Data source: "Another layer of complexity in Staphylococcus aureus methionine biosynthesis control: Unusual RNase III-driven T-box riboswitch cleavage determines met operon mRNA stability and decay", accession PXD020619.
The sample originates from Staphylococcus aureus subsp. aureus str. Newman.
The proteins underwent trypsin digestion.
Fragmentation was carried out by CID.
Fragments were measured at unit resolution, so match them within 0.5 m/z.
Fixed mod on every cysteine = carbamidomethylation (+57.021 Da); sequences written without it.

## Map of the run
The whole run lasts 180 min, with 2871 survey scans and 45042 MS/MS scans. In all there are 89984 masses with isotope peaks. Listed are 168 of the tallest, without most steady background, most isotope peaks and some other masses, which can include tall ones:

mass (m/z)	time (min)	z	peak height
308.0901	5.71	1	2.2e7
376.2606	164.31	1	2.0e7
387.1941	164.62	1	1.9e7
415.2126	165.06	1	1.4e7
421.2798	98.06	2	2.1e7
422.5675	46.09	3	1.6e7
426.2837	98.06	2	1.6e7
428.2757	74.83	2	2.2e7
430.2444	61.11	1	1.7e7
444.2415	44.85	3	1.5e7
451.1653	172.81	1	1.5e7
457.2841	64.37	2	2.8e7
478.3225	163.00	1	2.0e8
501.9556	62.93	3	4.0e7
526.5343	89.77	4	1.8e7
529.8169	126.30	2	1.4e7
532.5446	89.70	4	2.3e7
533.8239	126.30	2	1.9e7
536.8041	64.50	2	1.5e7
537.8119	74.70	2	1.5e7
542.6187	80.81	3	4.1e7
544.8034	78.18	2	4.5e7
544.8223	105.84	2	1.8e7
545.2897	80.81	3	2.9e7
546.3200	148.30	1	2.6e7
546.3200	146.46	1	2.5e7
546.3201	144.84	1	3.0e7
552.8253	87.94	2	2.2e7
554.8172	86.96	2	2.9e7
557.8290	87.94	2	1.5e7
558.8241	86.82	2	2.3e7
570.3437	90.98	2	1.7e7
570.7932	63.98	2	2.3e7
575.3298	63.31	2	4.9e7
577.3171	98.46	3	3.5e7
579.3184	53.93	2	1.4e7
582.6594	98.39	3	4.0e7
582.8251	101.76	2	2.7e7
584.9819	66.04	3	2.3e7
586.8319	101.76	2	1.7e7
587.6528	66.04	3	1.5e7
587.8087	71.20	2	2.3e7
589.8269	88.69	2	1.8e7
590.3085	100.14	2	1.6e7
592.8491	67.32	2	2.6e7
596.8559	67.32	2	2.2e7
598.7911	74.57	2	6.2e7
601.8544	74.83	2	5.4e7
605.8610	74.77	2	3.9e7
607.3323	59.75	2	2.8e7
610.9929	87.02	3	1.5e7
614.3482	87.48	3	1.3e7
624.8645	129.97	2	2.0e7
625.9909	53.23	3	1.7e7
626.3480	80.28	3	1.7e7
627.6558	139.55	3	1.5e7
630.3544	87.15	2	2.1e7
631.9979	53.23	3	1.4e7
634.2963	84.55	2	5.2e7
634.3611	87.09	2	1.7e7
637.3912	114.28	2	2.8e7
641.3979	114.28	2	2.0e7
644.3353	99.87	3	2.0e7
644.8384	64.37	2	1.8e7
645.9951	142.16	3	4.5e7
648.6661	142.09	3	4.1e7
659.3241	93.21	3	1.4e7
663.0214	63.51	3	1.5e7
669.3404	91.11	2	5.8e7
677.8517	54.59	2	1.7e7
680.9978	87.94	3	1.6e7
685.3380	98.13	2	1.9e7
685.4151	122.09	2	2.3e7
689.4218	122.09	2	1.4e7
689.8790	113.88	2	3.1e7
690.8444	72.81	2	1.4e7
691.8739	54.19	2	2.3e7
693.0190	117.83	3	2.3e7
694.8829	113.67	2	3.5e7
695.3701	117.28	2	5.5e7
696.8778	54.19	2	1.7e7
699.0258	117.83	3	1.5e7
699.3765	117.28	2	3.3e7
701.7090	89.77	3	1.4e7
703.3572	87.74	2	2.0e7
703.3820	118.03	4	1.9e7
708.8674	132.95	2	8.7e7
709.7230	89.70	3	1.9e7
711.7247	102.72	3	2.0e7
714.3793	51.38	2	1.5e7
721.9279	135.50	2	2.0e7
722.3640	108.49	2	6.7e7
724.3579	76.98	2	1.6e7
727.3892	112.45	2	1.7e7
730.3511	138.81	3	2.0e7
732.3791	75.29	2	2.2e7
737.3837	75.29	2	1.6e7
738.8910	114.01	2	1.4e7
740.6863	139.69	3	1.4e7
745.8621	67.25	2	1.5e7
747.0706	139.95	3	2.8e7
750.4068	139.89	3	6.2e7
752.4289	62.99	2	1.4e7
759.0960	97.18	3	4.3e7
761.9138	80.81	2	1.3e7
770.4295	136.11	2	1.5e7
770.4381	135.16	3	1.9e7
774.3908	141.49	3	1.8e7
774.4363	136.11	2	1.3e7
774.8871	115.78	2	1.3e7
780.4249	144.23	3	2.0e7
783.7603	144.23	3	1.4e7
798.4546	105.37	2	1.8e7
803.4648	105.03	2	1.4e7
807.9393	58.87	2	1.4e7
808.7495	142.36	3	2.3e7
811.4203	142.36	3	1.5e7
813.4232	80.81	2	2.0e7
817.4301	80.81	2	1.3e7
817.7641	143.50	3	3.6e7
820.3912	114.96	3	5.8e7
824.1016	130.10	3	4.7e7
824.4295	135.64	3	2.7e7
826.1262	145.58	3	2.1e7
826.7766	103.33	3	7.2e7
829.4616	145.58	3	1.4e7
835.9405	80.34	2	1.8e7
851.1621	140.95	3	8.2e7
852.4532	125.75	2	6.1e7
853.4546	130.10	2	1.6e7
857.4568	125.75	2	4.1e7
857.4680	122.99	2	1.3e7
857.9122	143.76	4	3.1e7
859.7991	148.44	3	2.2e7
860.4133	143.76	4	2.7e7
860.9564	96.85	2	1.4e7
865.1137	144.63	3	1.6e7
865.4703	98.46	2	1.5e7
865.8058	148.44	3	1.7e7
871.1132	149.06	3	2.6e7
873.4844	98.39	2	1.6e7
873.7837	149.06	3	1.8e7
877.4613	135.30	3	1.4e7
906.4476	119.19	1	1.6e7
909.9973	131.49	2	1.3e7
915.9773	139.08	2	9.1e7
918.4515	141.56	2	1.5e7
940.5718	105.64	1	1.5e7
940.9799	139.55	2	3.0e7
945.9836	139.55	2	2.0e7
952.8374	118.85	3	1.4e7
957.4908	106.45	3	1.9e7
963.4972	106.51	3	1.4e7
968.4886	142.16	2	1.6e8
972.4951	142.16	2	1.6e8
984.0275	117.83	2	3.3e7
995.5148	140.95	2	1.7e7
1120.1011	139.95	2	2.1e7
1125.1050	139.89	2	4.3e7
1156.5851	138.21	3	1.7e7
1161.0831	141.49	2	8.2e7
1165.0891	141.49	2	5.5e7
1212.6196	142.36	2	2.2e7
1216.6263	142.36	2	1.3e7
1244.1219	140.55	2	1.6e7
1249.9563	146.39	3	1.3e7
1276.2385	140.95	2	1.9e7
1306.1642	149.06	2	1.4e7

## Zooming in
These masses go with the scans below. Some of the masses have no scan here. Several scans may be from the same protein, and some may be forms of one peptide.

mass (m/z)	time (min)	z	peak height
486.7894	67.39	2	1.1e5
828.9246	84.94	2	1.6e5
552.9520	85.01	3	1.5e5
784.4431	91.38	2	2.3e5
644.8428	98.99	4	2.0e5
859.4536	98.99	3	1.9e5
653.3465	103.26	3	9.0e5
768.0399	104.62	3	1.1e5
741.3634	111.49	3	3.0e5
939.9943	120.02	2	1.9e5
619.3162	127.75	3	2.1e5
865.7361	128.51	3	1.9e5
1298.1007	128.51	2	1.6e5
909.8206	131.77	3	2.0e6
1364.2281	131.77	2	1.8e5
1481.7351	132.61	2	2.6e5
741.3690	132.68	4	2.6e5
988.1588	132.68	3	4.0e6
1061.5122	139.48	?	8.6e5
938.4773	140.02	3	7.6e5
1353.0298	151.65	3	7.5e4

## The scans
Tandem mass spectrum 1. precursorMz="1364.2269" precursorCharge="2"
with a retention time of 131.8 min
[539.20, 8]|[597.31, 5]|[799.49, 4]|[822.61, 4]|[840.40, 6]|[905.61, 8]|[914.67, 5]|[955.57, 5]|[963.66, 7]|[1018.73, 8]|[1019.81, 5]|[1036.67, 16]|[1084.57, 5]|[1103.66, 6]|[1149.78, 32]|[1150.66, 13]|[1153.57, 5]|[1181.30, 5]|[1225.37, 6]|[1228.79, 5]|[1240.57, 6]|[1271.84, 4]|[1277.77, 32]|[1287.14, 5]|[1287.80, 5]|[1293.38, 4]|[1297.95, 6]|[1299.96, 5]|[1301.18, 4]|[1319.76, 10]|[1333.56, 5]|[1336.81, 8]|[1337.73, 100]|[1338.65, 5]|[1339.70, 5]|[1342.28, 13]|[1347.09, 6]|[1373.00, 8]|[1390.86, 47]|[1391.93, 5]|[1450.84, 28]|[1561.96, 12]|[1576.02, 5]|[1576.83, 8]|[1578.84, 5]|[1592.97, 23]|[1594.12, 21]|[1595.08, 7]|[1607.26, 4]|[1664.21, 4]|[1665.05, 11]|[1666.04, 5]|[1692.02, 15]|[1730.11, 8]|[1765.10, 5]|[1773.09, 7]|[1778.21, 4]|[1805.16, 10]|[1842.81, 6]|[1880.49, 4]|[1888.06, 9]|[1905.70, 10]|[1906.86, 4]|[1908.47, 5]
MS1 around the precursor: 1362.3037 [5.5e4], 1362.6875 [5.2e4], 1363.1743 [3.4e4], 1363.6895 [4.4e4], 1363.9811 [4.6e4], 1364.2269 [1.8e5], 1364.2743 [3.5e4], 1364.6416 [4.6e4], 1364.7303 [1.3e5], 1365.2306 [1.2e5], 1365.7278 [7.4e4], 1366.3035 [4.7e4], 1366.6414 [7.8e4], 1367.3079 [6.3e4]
Candidates, best first: {"TNVIHSGLTLLQIPEGVDWDGEVVK[Label:13C(6)15N(2)]": 0.99}
Source protein: Mannitol-specific phosphotransferase enzyme IIA component (mtlF, P0A0D7)
Peaks accounted for: 840.40: y7; 955.57: y8; 1240.57: y11; 1337.73: y12; 1450.84: y13; 1578.84: y14; 1692.02: y15; 1805.16: y16; 822.61: b8; 1036.67: b10; 1149.78: b11; 1277.77: b12; 1390.86: b13; 1773.09: b17; 1888.06: b18; 1319.76: y12-18; 905.61: b9-18; 1018.73: b10-18; 1373.00: b13-18; 1019.81: b10-18+i; 1150.66: b11+i; 1338.65: y12+i; 1391.93: b13+i

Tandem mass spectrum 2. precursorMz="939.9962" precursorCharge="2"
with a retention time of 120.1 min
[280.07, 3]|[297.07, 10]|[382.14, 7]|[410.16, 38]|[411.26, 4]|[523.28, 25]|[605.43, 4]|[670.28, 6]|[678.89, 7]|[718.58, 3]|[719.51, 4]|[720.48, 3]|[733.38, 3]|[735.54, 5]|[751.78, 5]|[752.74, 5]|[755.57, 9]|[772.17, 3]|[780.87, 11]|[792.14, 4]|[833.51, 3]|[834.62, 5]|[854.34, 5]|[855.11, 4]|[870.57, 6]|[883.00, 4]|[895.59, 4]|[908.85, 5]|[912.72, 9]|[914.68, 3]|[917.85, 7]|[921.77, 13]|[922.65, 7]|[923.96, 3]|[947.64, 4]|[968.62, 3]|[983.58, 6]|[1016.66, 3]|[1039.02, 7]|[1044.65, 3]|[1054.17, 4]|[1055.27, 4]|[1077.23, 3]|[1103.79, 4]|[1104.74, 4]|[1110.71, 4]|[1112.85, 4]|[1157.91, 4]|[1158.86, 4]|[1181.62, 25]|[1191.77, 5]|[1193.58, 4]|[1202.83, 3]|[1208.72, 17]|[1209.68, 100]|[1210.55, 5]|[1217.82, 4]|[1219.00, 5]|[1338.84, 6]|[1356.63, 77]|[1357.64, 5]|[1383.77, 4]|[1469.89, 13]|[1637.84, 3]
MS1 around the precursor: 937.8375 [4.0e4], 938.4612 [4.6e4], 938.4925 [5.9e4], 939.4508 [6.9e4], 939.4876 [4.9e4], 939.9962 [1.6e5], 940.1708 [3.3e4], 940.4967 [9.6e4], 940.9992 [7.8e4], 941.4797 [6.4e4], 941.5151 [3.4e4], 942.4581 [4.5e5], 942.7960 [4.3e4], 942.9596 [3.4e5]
Candidates, best first: {"R[Label:13C(6)15N(4)]LENLDCNYR[Label:13C(6)15N(4)]LLGSK[Label:13C(6)15N(2)]": 0.95}
Source protein: Capsular polysaccharide biosynthesis protein CapI (capI, A0A0H3KA17)
Peaks accounted for: 968.62: y8; 1356.63: y11; 678.89: y11^2; 280.07: b2; 523.28: b4; 1637.84: b13; 733.38: b6-18; 1357.64: y11+i

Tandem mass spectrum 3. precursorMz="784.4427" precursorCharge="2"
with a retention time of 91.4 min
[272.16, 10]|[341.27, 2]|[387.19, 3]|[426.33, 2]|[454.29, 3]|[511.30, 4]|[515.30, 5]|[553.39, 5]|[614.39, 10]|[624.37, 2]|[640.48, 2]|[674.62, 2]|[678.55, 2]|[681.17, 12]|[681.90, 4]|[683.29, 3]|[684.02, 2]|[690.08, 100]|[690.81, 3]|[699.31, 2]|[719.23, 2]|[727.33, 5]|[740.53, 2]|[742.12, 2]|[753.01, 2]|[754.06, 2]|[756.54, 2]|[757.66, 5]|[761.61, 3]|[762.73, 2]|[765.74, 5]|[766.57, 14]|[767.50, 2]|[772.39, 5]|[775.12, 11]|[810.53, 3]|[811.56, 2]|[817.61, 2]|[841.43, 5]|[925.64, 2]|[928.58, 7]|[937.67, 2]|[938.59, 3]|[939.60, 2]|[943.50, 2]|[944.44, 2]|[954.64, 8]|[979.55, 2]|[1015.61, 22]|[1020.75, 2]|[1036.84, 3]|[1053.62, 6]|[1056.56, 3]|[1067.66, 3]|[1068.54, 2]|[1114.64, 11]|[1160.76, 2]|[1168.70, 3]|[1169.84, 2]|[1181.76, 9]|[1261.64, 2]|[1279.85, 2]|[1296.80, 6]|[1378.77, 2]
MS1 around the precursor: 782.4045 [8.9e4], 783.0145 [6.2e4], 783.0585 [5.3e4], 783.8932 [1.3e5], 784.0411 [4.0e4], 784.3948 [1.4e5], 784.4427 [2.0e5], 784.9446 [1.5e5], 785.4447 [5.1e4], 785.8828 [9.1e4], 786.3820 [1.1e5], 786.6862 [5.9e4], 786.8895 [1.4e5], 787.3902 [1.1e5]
Candidates, best first: {"ILNIVSSNIVQDPR": 0.99}
Source protein: Capsular polysaccharide biosynthesis protein CapI (capI, A0A0H3KA17)
Peaks accounted for: 272.16: y2; 387.19: y3; 515.30: y4; 614.39: y5; 928.58: y8; 1015.61: y9; 1114.64: y10; 341.27: b3; 454.29: b4; 553.39: b5; 954.64: b9; 1053.62: b10; 1181.76: b11; 1296.80: b12; 775.12: p-18^2

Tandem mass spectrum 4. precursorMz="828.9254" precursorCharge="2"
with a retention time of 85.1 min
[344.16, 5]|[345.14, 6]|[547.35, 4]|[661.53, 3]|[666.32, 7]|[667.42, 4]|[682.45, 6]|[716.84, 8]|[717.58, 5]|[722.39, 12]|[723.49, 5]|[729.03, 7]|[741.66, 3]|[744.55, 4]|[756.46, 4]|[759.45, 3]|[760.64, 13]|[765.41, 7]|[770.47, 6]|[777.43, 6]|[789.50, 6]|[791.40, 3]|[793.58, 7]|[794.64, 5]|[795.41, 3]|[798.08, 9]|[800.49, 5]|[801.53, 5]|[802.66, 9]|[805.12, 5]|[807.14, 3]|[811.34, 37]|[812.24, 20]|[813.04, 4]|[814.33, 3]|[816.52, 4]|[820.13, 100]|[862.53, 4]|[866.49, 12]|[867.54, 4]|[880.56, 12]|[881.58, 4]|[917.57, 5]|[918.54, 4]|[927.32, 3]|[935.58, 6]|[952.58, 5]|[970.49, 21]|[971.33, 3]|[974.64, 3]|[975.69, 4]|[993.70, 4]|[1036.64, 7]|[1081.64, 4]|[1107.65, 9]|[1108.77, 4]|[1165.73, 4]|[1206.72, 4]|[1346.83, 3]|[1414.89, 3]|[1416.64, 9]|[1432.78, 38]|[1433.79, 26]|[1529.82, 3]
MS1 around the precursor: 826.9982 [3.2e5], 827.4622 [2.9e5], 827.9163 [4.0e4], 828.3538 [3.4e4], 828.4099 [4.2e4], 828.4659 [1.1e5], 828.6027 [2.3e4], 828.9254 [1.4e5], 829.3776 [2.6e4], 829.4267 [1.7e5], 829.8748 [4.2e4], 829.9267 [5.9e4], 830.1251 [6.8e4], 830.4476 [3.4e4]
Candidates, best first: {"HSPEVNLGTPSLMFK": 0.99}
Source protein: Glyoxalase family protein (NWMN_1416, A0A0H3K8N6)
Peaks accounted for: 722.39: y6; 880.56: y8; 993.70: y9; 1107.65: y10; 1206.72: y11; 1432.78: y13; 760.64: y14^2; 777.43: b7; 935.58: b9; 862.53: y8-18; 759.45: b7-18; 816.52: b8-18; 917.57: b9-18; 820.13: p-18^2; 723.49: y6+i; 881.58: y8+i; 1108.77: y10+i; 1433.79: y13+i

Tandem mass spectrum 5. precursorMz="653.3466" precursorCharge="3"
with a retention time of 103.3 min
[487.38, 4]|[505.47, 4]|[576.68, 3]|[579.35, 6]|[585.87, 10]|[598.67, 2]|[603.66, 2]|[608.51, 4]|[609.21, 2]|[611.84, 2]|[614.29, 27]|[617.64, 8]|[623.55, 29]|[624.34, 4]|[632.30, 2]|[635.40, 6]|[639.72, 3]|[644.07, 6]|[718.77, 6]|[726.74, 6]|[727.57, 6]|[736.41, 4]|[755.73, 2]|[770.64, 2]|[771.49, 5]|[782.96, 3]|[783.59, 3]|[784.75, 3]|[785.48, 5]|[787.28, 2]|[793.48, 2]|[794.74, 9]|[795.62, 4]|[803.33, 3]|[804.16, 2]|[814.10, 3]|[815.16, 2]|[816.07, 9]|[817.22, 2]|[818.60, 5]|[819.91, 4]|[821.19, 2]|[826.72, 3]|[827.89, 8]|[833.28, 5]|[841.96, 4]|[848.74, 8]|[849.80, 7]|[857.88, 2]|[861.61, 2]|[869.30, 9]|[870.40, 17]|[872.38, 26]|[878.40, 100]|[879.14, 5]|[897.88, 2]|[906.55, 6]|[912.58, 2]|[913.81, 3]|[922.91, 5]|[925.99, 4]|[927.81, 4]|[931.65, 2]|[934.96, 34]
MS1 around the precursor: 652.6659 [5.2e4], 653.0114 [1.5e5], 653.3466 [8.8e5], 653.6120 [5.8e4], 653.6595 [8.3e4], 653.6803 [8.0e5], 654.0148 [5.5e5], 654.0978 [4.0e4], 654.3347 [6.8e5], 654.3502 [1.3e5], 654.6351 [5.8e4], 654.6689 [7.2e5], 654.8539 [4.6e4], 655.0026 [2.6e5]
Candidates, best first: {"ITLGFK[Label:13C(6)15N(2)]EDQYK[Label:13C(6)15N(2)]ETWLA": 0.99}
Source protein: Uncharacterized protein (NWMN_0775, A0A0H3KF92)
Peaks accounted for: 816.07: y13^2; 872.38: y14^2; 912.58: b8; 878.40: b14^2; 934.96: b15^2

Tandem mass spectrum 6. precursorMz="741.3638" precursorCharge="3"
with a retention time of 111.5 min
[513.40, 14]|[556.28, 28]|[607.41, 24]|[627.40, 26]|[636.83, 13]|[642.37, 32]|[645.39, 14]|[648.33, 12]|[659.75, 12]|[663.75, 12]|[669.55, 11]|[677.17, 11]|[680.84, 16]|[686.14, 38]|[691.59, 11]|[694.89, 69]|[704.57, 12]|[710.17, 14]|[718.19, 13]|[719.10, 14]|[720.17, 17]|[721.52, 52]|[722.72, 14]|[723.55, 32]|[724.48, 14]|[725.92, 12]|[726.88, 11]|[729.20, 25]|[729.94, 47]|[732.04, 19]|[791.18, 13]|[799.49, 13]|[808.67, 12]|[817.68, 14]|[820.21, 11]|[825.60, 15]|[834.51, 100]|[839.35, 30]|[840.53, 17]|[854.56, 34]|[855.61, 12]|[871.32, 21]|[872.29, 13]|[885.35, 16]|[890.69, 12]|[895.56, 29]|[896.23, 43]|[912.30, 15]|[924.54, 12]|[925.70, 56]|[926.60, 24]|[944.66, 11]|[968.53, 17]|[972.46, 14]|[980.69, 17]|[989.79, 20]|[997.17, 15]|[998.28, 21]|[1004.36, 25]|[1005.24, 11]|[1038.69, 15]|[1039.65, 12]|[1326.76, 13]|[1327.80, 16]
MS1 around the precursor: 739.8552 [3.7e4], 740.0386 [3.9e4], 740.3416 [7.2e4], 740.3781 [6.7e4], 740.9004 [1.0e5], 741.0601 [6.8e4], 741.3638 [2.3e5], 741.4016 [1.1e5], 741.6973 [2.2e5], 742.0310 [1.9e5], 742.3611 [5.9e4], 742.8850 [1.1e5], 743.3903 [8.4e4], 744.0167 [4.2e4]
Candidates, best first: {"QVEKDLEMSDNVLNGDLFR": 0.90}
Source protein: Lipoteichoic acid synthase (ltaS, Q99VQ4)
Peaks accounted for: 607.41: y5; 721.52: y6; 834.51: y7; 998.28: y17^2; 645.39: b11^2; 694.89: b12^2; 808.67: b14^2; 686.14: b12-18^2

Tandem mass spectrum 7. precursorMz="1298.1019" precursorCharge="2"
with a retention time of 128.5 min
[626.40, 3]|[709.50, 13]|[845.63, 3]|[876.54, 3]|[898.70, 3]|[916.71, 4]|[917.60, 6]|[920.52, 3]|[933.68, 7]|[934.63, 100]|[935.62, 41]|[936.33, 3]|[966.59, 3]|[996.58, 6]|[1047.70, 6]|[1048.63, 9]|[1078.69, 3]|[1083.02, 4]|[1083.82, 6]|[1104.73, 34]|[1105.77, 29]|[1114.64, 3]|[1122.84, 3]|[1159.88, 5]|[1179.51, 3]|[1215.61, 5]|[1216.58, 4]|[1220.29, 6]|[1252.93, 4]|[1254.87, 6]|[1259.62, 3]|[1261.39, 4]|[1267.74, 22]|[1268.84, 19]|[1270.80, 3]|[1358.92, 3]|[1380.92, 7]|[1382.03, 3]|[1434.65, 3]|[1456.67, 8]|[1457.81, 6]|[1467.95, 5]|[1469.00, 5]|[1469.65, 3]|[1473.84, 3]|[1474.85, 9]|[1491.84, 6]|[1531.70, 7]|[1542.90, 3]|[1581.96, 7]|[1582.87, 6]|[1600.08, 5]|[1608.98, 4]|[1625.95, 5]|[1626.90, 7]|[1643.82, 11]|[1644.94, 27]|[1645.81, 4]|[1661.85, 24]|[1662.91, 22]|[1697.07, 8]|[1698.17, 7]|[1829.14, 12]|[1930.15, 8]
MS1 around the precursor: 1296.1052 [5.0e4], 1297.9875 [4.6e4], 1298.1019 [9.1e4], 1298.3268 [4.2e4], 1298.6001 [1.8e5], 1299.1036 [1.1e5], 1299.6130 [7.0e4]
Candidates, best first: {"TSDSEFTMDNSLYGLPQGSAFSLK": 0.90}
Source protein: Lipoteichoic acid synthase (ltaS, Q99VQ4)
Peaks accounted for: 709.50: y7; 934.63: y9; 1047.70: y10; 1104.73: y11; 1267.74: y12; 1380.92: y13; 1467.95: y14; 1581.96: y15; 1697.07: y16; 1215.61: b11; 1491.84: b13; 1661.85: b15; 917.60: y9-17; 996.58: b9-18; 1473.84: b13-18; 1531.70: b14-17; 1643.82: b15-18; 1644.94: b15-17; 935.62: y9+i; 1105.77: y11+i; 1216.58: b11+i; 1268.84: y12+i; 1382.03: y13+i; 1469.00: y14+i; 1582.87: y15+i; 1645.81: b15-17+i; 1662.91: b15+i; 1698.17: y16+i

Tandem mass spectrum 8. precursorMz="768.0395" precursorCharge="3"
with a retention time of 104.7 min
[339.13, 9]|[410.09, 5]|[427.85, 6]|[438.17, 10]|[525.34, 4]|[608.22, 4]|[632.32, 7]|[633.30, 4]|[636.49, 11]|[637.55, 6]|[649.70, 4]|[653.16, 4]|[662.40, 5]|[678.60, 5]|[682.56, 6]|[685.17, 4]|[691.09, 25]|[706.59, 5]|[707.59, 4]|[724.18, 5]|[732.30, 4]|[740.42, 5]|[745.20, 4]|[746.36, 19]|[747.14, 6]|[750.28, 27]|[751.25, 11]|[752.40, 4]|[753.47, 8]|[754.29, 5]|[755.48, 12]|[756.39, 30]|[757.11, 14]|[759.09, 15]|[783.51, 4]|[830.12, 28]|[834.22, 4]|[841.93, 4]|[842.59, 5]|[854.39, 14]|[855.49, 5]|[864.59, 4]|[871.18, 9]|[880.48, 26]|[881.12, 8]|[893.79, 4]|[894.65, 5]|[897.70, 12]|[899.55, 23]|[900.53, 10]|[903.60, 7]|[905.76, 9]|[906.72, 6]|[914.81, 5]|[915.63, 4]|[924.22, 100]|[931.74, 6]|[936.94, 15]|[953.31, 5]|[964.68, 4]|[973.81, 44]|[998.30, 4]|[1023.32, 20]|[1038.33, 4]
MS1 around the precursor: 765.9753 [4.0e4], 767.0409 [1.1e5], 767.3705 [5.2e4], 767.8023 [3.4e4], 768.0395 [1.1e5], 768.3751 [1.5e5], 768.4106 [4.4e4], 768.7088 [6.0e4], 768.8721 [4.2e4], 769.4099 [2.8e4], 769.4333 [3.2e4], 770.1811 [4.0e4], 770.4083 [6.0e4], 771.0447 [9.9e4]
Candidates, best first: {"EQVVSTFMGN[Deamidated]GLAIPHGTDEAK": 0.90}
Source protein: Mannitol-specific phosphotransferase enzyme IIA component (mtlF, P0A0D7)
Peaks accounted for: 854.39: y8; 662.40: y13^2; 691.09: y14^2; 756.39: y15^2; 830.12: y16^2; 880.48: y17^2; 924.22: y18^2; 973.81: y19^2; 1023.32: y20^2; 841.93: b16^2; 339.13: b3-18; 438.17: b4-18; 525.34: b5-18; 855.49: y8+i

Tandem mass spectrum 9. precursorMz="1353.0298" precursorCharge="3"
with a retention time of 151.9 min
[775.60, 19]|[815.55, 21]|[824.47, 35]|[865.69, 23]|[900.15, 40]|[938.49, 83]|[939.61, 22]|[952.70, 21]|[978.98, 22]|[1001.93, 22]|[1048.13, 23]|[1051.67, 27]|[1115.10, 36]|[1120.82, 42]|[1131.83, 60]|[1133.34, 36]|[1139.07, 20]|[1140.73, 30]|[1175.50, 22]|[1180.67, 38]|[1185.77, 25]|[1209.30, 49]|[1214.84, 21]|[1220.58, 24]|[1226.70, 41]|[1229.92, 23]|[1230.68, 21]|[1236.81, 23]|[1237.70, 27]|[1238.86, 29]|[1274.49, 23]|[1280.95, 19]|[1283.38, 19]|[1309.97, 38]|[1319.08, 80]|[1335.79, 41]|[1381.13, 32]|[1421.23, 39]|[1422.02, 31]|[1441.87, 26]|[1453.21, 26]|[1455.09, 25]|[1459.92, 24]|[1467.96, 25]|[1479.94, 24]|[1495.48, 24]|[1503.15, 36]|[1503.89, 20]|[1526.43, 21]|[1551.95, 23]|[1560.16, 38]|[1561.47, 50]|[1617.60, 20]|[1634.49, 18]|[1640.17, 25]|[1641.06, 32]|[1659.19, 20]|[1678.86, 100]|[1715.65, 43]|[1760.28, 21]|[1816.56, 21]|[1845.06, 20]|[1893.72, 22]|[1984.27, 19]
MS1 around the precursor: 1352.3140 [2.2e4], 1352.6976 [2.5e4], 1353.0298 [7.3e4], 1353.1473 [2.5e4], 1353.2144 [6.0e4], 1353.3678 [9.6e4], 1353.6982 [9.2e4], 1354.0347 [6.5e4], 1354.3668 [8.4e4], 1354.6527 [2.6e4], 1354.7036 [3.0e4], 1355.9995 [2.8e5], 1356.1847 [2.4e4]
Candidates, best first: {"ILVTPHIAFFSDEAVQNLVEGGLNAALSVINTGTCETR": 0.90}
Source protein: D-lactate dehydrogenase (ldhD, P72357)
Peaks accounted for: 824.47: y7; 938.49: y8; 1051.67: y9; 1237.70: y11; 1209.30: y23^2; 1459.92: y28^2; 1641.06: b15; 1048.13: b19^2; 1283.38: b24^2; 1319.08: b25^2; 1503.89: b29^2; 1617.60: b31^2; 1220.58: y11-17; 1274.49: b24-18^2; 1659.19: b32-18^2; 939.61: y8+i

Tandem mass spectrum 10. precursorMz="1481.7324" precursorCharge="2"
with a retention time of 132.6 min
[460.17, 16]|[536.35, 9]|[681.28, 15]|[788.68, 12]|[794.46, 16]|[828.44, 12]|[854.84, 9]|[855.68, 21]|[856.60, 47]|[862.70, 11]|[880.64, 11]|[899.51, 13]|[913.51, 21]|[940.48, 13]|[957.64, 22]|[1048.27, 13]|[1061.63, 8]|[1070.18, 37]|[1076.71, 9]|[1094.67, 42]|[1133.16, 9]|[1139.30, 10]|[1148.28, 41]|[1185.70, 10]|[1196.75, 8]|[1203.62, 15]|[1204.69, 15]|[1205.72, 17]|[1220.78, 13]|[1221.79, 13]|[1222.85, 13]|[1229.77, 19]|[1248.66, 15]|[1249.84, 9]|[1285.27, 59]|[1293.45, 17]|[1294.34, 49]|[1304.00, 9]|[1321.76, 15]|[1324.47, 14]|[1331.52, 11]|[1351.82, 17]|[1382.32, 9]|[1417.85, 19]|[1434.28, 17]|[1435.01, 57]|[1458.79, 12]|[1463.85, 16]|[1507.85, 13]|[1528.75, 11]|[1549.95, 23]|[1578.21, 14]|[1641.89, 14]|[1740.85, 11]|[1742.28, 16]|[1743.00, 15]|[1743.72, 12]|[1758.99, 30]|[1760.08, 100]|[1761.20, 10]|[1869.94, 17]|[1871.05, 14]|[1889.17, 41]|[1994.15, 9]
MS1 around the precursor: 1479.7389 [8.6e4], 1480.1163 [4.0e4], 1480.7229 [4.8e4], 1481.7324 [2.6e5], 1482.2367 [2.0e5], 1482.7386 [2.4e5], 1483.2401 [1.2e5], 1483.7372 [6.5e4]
Candidates, best first: {"FLDEYGVSYEPIDIVQHTPTINEFK[Label:13C(6)15N(2)]": 0.99}
Source protein: Uncharacterized protein (NWMN_0775, A0A0H3KF92)
Peaks accounted for: 856.60: y7; 957.64: y8; 1094.67: y9; 1321.76: y11; 1435.01: y12; 1549.95: y13; 1760.08: y15; 880.64: y15^2; 1889.17: y16; 1070.18: y18^2; 1148.28: y20^2; 1229.77: y21^2; 1294.34: y22^2; 1351.82: y23^2; 1203.62: b10; 1528.75: b13; 1641.89: b14; 1740.85: b15; 1076.71: y9-18; 1205.72: y10-17; 1417.85: y12-17; 1743.00: y15-17; 1220.78: y21-18^2; 1285.27: y22-18^2; 1185.70: b10-18; 1761.20: y15+i

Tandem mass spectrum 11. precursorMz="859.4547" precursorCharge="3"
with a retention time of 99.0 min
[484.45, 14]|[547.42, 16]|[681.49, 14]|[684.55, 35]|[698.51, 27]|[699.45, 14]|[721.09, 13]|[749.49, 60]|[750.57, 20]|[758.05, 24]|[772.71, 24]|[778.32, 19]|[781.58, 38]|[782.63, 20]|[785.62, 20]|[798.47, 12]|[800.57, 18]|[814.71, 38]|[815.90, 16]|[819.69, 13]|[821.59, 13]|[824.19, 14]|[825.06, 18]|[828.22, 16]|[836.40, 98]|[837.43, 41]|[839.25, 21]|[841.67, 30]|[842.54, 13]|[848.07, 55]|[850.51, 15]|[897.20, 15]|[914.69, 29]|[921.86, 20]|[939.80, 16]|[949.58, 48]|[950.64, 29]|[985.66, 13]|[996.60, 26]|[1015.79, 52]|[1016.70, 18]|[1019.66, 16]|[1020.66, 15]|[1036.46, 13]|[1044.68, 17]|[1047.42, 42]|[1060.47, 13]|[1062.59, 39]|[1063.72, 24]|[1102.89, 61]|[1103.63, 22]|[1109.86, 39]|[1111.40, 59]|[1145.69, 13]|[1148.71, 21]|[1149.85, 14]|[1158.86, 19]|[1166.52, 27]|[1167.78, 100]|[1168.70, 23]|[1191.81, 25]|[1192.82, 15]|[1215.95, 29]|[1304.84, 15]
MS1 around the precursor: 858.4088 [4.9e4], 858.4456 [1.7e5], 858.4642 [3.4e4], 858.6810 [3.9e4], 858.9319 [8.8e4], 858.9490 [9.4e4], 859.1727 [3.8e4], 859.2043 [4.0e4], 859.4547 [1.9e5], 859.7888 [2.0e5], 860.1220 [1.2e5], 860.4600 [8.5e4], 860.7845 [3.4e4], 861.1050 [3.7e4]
Candidates, best first: {"NKLQTLSDDEKLELLSSDGMLVK": 0.99}
Source protein: Uncharacterized protein (NWMN_0775, A0A0H3KF92)
Peaks accounted for: 547.42: y5; 749.49: y7; 836.40: y8; 949.58: y9; 1062.59: y10; 1191.81: y11; 1304.84: y12; 781.58: y14^2; 839.25: y15^2; 996.60: y18^2; 1047.42: y19^2; 1111.40: y20^2; 1167.78: y21^2; 484.45: b4; 698.51: b6; 785.62: b7; 758.05: b13^2; 814.71: b14^2; 914.69: b16^2; 1015.79: b18^2; 1109.86: b20^2; 1166.52: b21^2; 1215.95: b22^2; 681.49: b6-17; 684.55: b12-18^2; 699.45: b6+i; 750.57: y7+i; 837.43: y8+i; 950.64: y9+i; 1063.72: y10+i; 1192.82: y11+i

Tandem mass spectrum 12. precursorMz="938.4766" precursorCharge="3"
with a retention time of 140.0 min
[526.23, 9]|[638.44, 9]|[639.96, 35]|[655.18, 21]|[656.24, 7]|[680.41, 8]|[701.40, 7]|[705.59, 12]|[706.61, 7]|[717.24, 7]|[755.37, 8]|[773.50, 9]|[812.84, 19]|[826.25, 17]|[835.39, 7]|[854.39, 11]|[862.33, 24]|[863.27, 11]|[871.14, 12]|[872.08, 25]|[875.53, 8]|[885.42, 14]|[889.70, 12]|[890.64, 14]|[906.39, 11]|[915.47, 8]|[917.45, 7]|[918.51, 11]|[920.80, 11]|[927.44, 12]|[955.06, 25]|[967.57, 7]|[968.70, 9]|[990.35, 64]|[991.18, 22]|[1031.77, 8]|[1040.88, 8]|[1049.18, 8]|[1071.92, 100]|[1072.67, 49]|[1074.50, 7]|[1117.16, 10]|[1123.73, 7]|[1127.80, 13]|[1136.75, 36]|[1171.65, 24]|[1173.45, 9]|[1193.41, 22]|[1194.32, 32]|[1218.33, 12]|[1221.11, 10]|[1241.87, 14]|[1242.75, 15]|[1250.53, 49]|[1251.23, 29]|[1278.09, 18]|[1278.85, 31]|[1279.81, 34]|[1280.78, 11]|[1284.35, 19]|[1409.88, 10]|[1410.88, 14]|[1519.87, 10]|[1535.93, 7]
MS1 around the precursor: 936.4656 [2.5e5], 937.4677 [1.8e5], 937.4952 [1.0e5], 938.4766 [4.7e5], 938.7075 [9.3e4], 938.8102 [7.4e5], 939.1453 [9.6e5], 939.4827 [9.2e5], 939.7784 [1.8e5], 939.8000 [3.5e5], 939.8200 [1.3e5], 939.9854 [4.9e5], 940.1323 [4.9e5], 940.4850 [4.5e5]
Candidates, best first: {"SGGINNEYAGQVDVMPTILHLAGIDTK": 0.99}
Source protein: Lipoteichoic acid synthase (ltaS, Q99VQ4)
Peaks accounted for: 717.24: y7; 854.39: y8; 967.57: y9; 1278.85: y12; 639.96: y12^2; 1409.88: y13; 705.59: y13^2; 755.37: y14^2; 812.84: y15^2; 862.33: y16^2; 990.35: y19^2; 1071.92: y20^2; 1193.41: y22^2; 1250.53: y23^2; 890.64: y25^3; 835.39: b8; 906.39: b9; 1049.18: b20^2; 526.23: b6-17; 655.18: b7-17; 1074.50: b11-17; 1173.45: b12-17; 656.24: b7-17+i

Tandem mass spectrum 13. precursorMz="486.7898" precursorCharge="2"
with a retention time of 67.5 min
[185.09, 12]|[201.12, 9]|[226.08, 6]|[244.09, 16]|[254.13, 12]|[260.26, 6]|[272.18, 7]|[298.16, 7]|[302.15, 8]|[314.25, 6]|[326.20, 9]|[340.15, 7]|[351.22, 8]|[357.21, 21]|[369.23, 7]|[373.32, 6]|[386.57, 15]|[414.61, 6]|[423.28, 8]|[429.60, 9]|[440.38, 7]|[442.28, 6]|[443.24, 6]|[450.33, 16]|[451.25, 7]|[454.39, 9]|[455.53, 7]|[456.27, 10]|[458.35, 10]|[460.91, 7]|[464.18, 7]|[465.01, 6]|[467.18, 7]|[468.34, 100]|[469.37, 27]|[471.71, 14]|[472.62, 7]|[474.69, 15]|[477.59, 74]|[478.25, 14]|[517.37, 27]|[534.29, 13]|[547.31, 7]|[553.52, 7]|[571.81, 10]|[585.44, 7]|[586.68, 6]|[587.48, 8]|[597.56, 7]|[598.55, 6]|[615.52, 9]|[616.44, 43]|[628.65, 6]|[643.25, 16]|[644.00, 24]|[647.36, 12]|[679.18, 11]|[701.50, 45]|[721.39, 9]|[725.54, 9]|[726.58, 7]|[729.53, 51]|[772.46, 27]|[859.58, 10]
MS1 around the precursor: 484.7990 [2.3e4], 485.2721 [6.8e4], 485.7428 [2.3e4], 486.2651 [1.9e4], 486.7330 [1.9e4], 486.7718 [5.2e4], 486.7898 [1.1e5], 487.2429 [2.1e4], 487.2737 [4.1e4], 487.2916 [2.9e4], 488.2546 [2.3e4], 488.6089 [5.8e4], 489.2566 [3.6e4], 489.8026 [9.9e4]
Candidates, best first: {"ISALAEQLK": 0.90}
Source protein: Staphylopine synthase (cntM, A0A0H3JT80)
Peaks accounted for: 260.26: y2; 517.37: y4; 701.50: y6; 351.22: y6^2; 772.46: y7; 859.58: y8; 201.12: b2; 272.18: b3; 456.27: b5; 585.44: b6; 254.13: b3-18; 477.59: p-18^2

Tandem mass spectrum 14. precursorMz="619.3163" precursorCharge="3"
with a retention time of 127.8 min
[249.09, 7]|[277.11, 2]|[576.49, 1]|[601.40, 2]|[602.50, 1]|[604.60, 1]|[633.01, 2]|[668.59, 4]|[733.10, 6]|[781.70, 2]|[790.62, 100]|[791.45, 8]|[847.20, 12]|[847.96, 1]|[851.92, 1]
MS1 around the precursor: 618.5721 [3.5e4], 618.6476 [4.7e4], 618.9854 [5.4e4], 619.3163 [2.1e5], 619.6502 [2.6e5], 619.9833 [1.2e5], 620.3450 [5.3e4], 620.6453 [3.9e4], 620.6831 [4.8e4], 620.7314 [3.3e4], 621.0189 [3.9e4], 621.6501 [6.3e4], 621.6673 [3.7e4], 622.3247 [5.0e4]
Candidates, best first: {"YLDEALEEYINDLKK": 0.90}
Source protein: Lipoteichoic acid synthase (ltaS, Q99VQ4)
Peaks accounted for: 733.10: y12^2; 790.62: y13^2; 847.20: y14^2; 277.11: b2; 249.09: a2

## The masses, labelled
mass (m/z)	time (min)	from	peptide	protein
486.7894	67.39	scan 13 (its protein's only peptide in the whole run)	ISALAEQLK	cntM (rests on one peptide)
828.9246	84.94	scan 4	HSPEVNLGTPSLMFK	Glyoxalase family protein (A0A0H3K8N6)
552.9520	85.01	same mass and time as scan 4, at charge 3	HSPEVNLGTPSLMFK	Glyoxalase family protein (A0A0H3K8N6)
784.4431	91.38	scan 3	ILNIVSSNIVQDPR	capI
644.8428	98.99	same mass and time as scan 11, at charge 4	NKLQTLSDDEKLELLSSDGMLVK	Uncharacterized protein (A0A0H3KF92)
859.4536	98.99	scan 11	NKLQTLSDDEKLELLSSDGMLVK	Uncharacterized protein (A0A0H3KF92)
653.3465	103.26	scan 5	ITLGFK[Label:13C(6)15N(2)]EDQYK[Label:13C(6)15N(2)]ETWLA	Uncharacterized protein (A0A0H3KF92)
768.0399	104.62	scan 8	EQVVSTFMGN[Deamidated]GLAIPHGTDEAK	mtlF
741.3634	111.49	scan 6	QVEKDLEMSDNVLNGDLFR	ltaS
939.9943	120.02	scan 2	R[Label:13C(6)15N(4)]LENLDCNYR[Label:13C(6)15N(4)]LLGSK[Label:13C(6)15N(2)]	capI
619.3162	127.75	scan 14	YLDEALEEYINDLKK	ltaS
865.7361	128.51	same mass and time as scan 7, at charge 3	TSDSEFTMDNSLYGLPQGSAFSLK	ltaS
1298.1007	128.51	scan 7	TSDSEFTMDNSLYGLPQGSAFSLK	ltaS
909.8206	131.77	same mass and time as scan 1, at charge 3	TNVIHSGLTLLQIPEGVDWDGEVVK[Label:13C(6)15N(2)]	mtlF
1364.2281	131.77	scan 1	TNVIHSGLTLLQIPEGVDWDGEVVK[Label:13C(6)15N(2)]	mtlF
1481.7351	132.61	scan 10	FLDEYGVSYEPIDIVQHTPTINEFK[Label:13C(6)15N(2)]	Uncharacterized protein (A0A0H3KF92)
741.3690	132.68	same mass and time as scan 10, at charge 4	FLDEYGVSYEPIDIVQHTPTINEFK[Label:13C(6)15N(2)]	Uncharacterized protein (A0A0H3KF92)
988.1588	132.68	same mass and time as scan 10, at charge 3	FLDEYGVSYEPIDIVQHTPTINEFK[Label:13C(6)15N(2)]	Uncharacterized protein (A0A0H3KF92)
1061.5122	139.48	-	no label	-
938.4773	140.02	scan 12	SGGINNEYAGQVDVMPTILHLAGIDTK	ltaS
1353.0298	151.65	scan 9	ILVTPHIAFFSDEAVQNLVEGGLNAALSVINTGTCETR	ldhD

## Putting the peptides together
- Scans 1 and 8: 2 peptides of Mannitol-specific phosphotransferase enzyme IIA component (mtlF, P0A0D7). These scans cover residues 48-94 of its 144 residues.
- Scans 2 and 3: 2 peptides of Capsular polysaccharide biosynthesis protein CapI (capI, A0A0H3KA17). These scans cover residues 3-16 and 45-59 of its 369 residues.
- Scans 5, 10 and 11: 3 peptides of Uncharacterized protein (NWMN_0775, A0A0H3KF92). These scans cover residues 19-43, 71-93 and 103-118 of its 118 residues.
- Scans 6, 7, 12 and 14: 4 peptides of Lipoteichoic acid synthase (ltaS, Q99VQ4). These scans cover residues 300-323, 447-461, 516-542 and 601-619 of its 646 residues.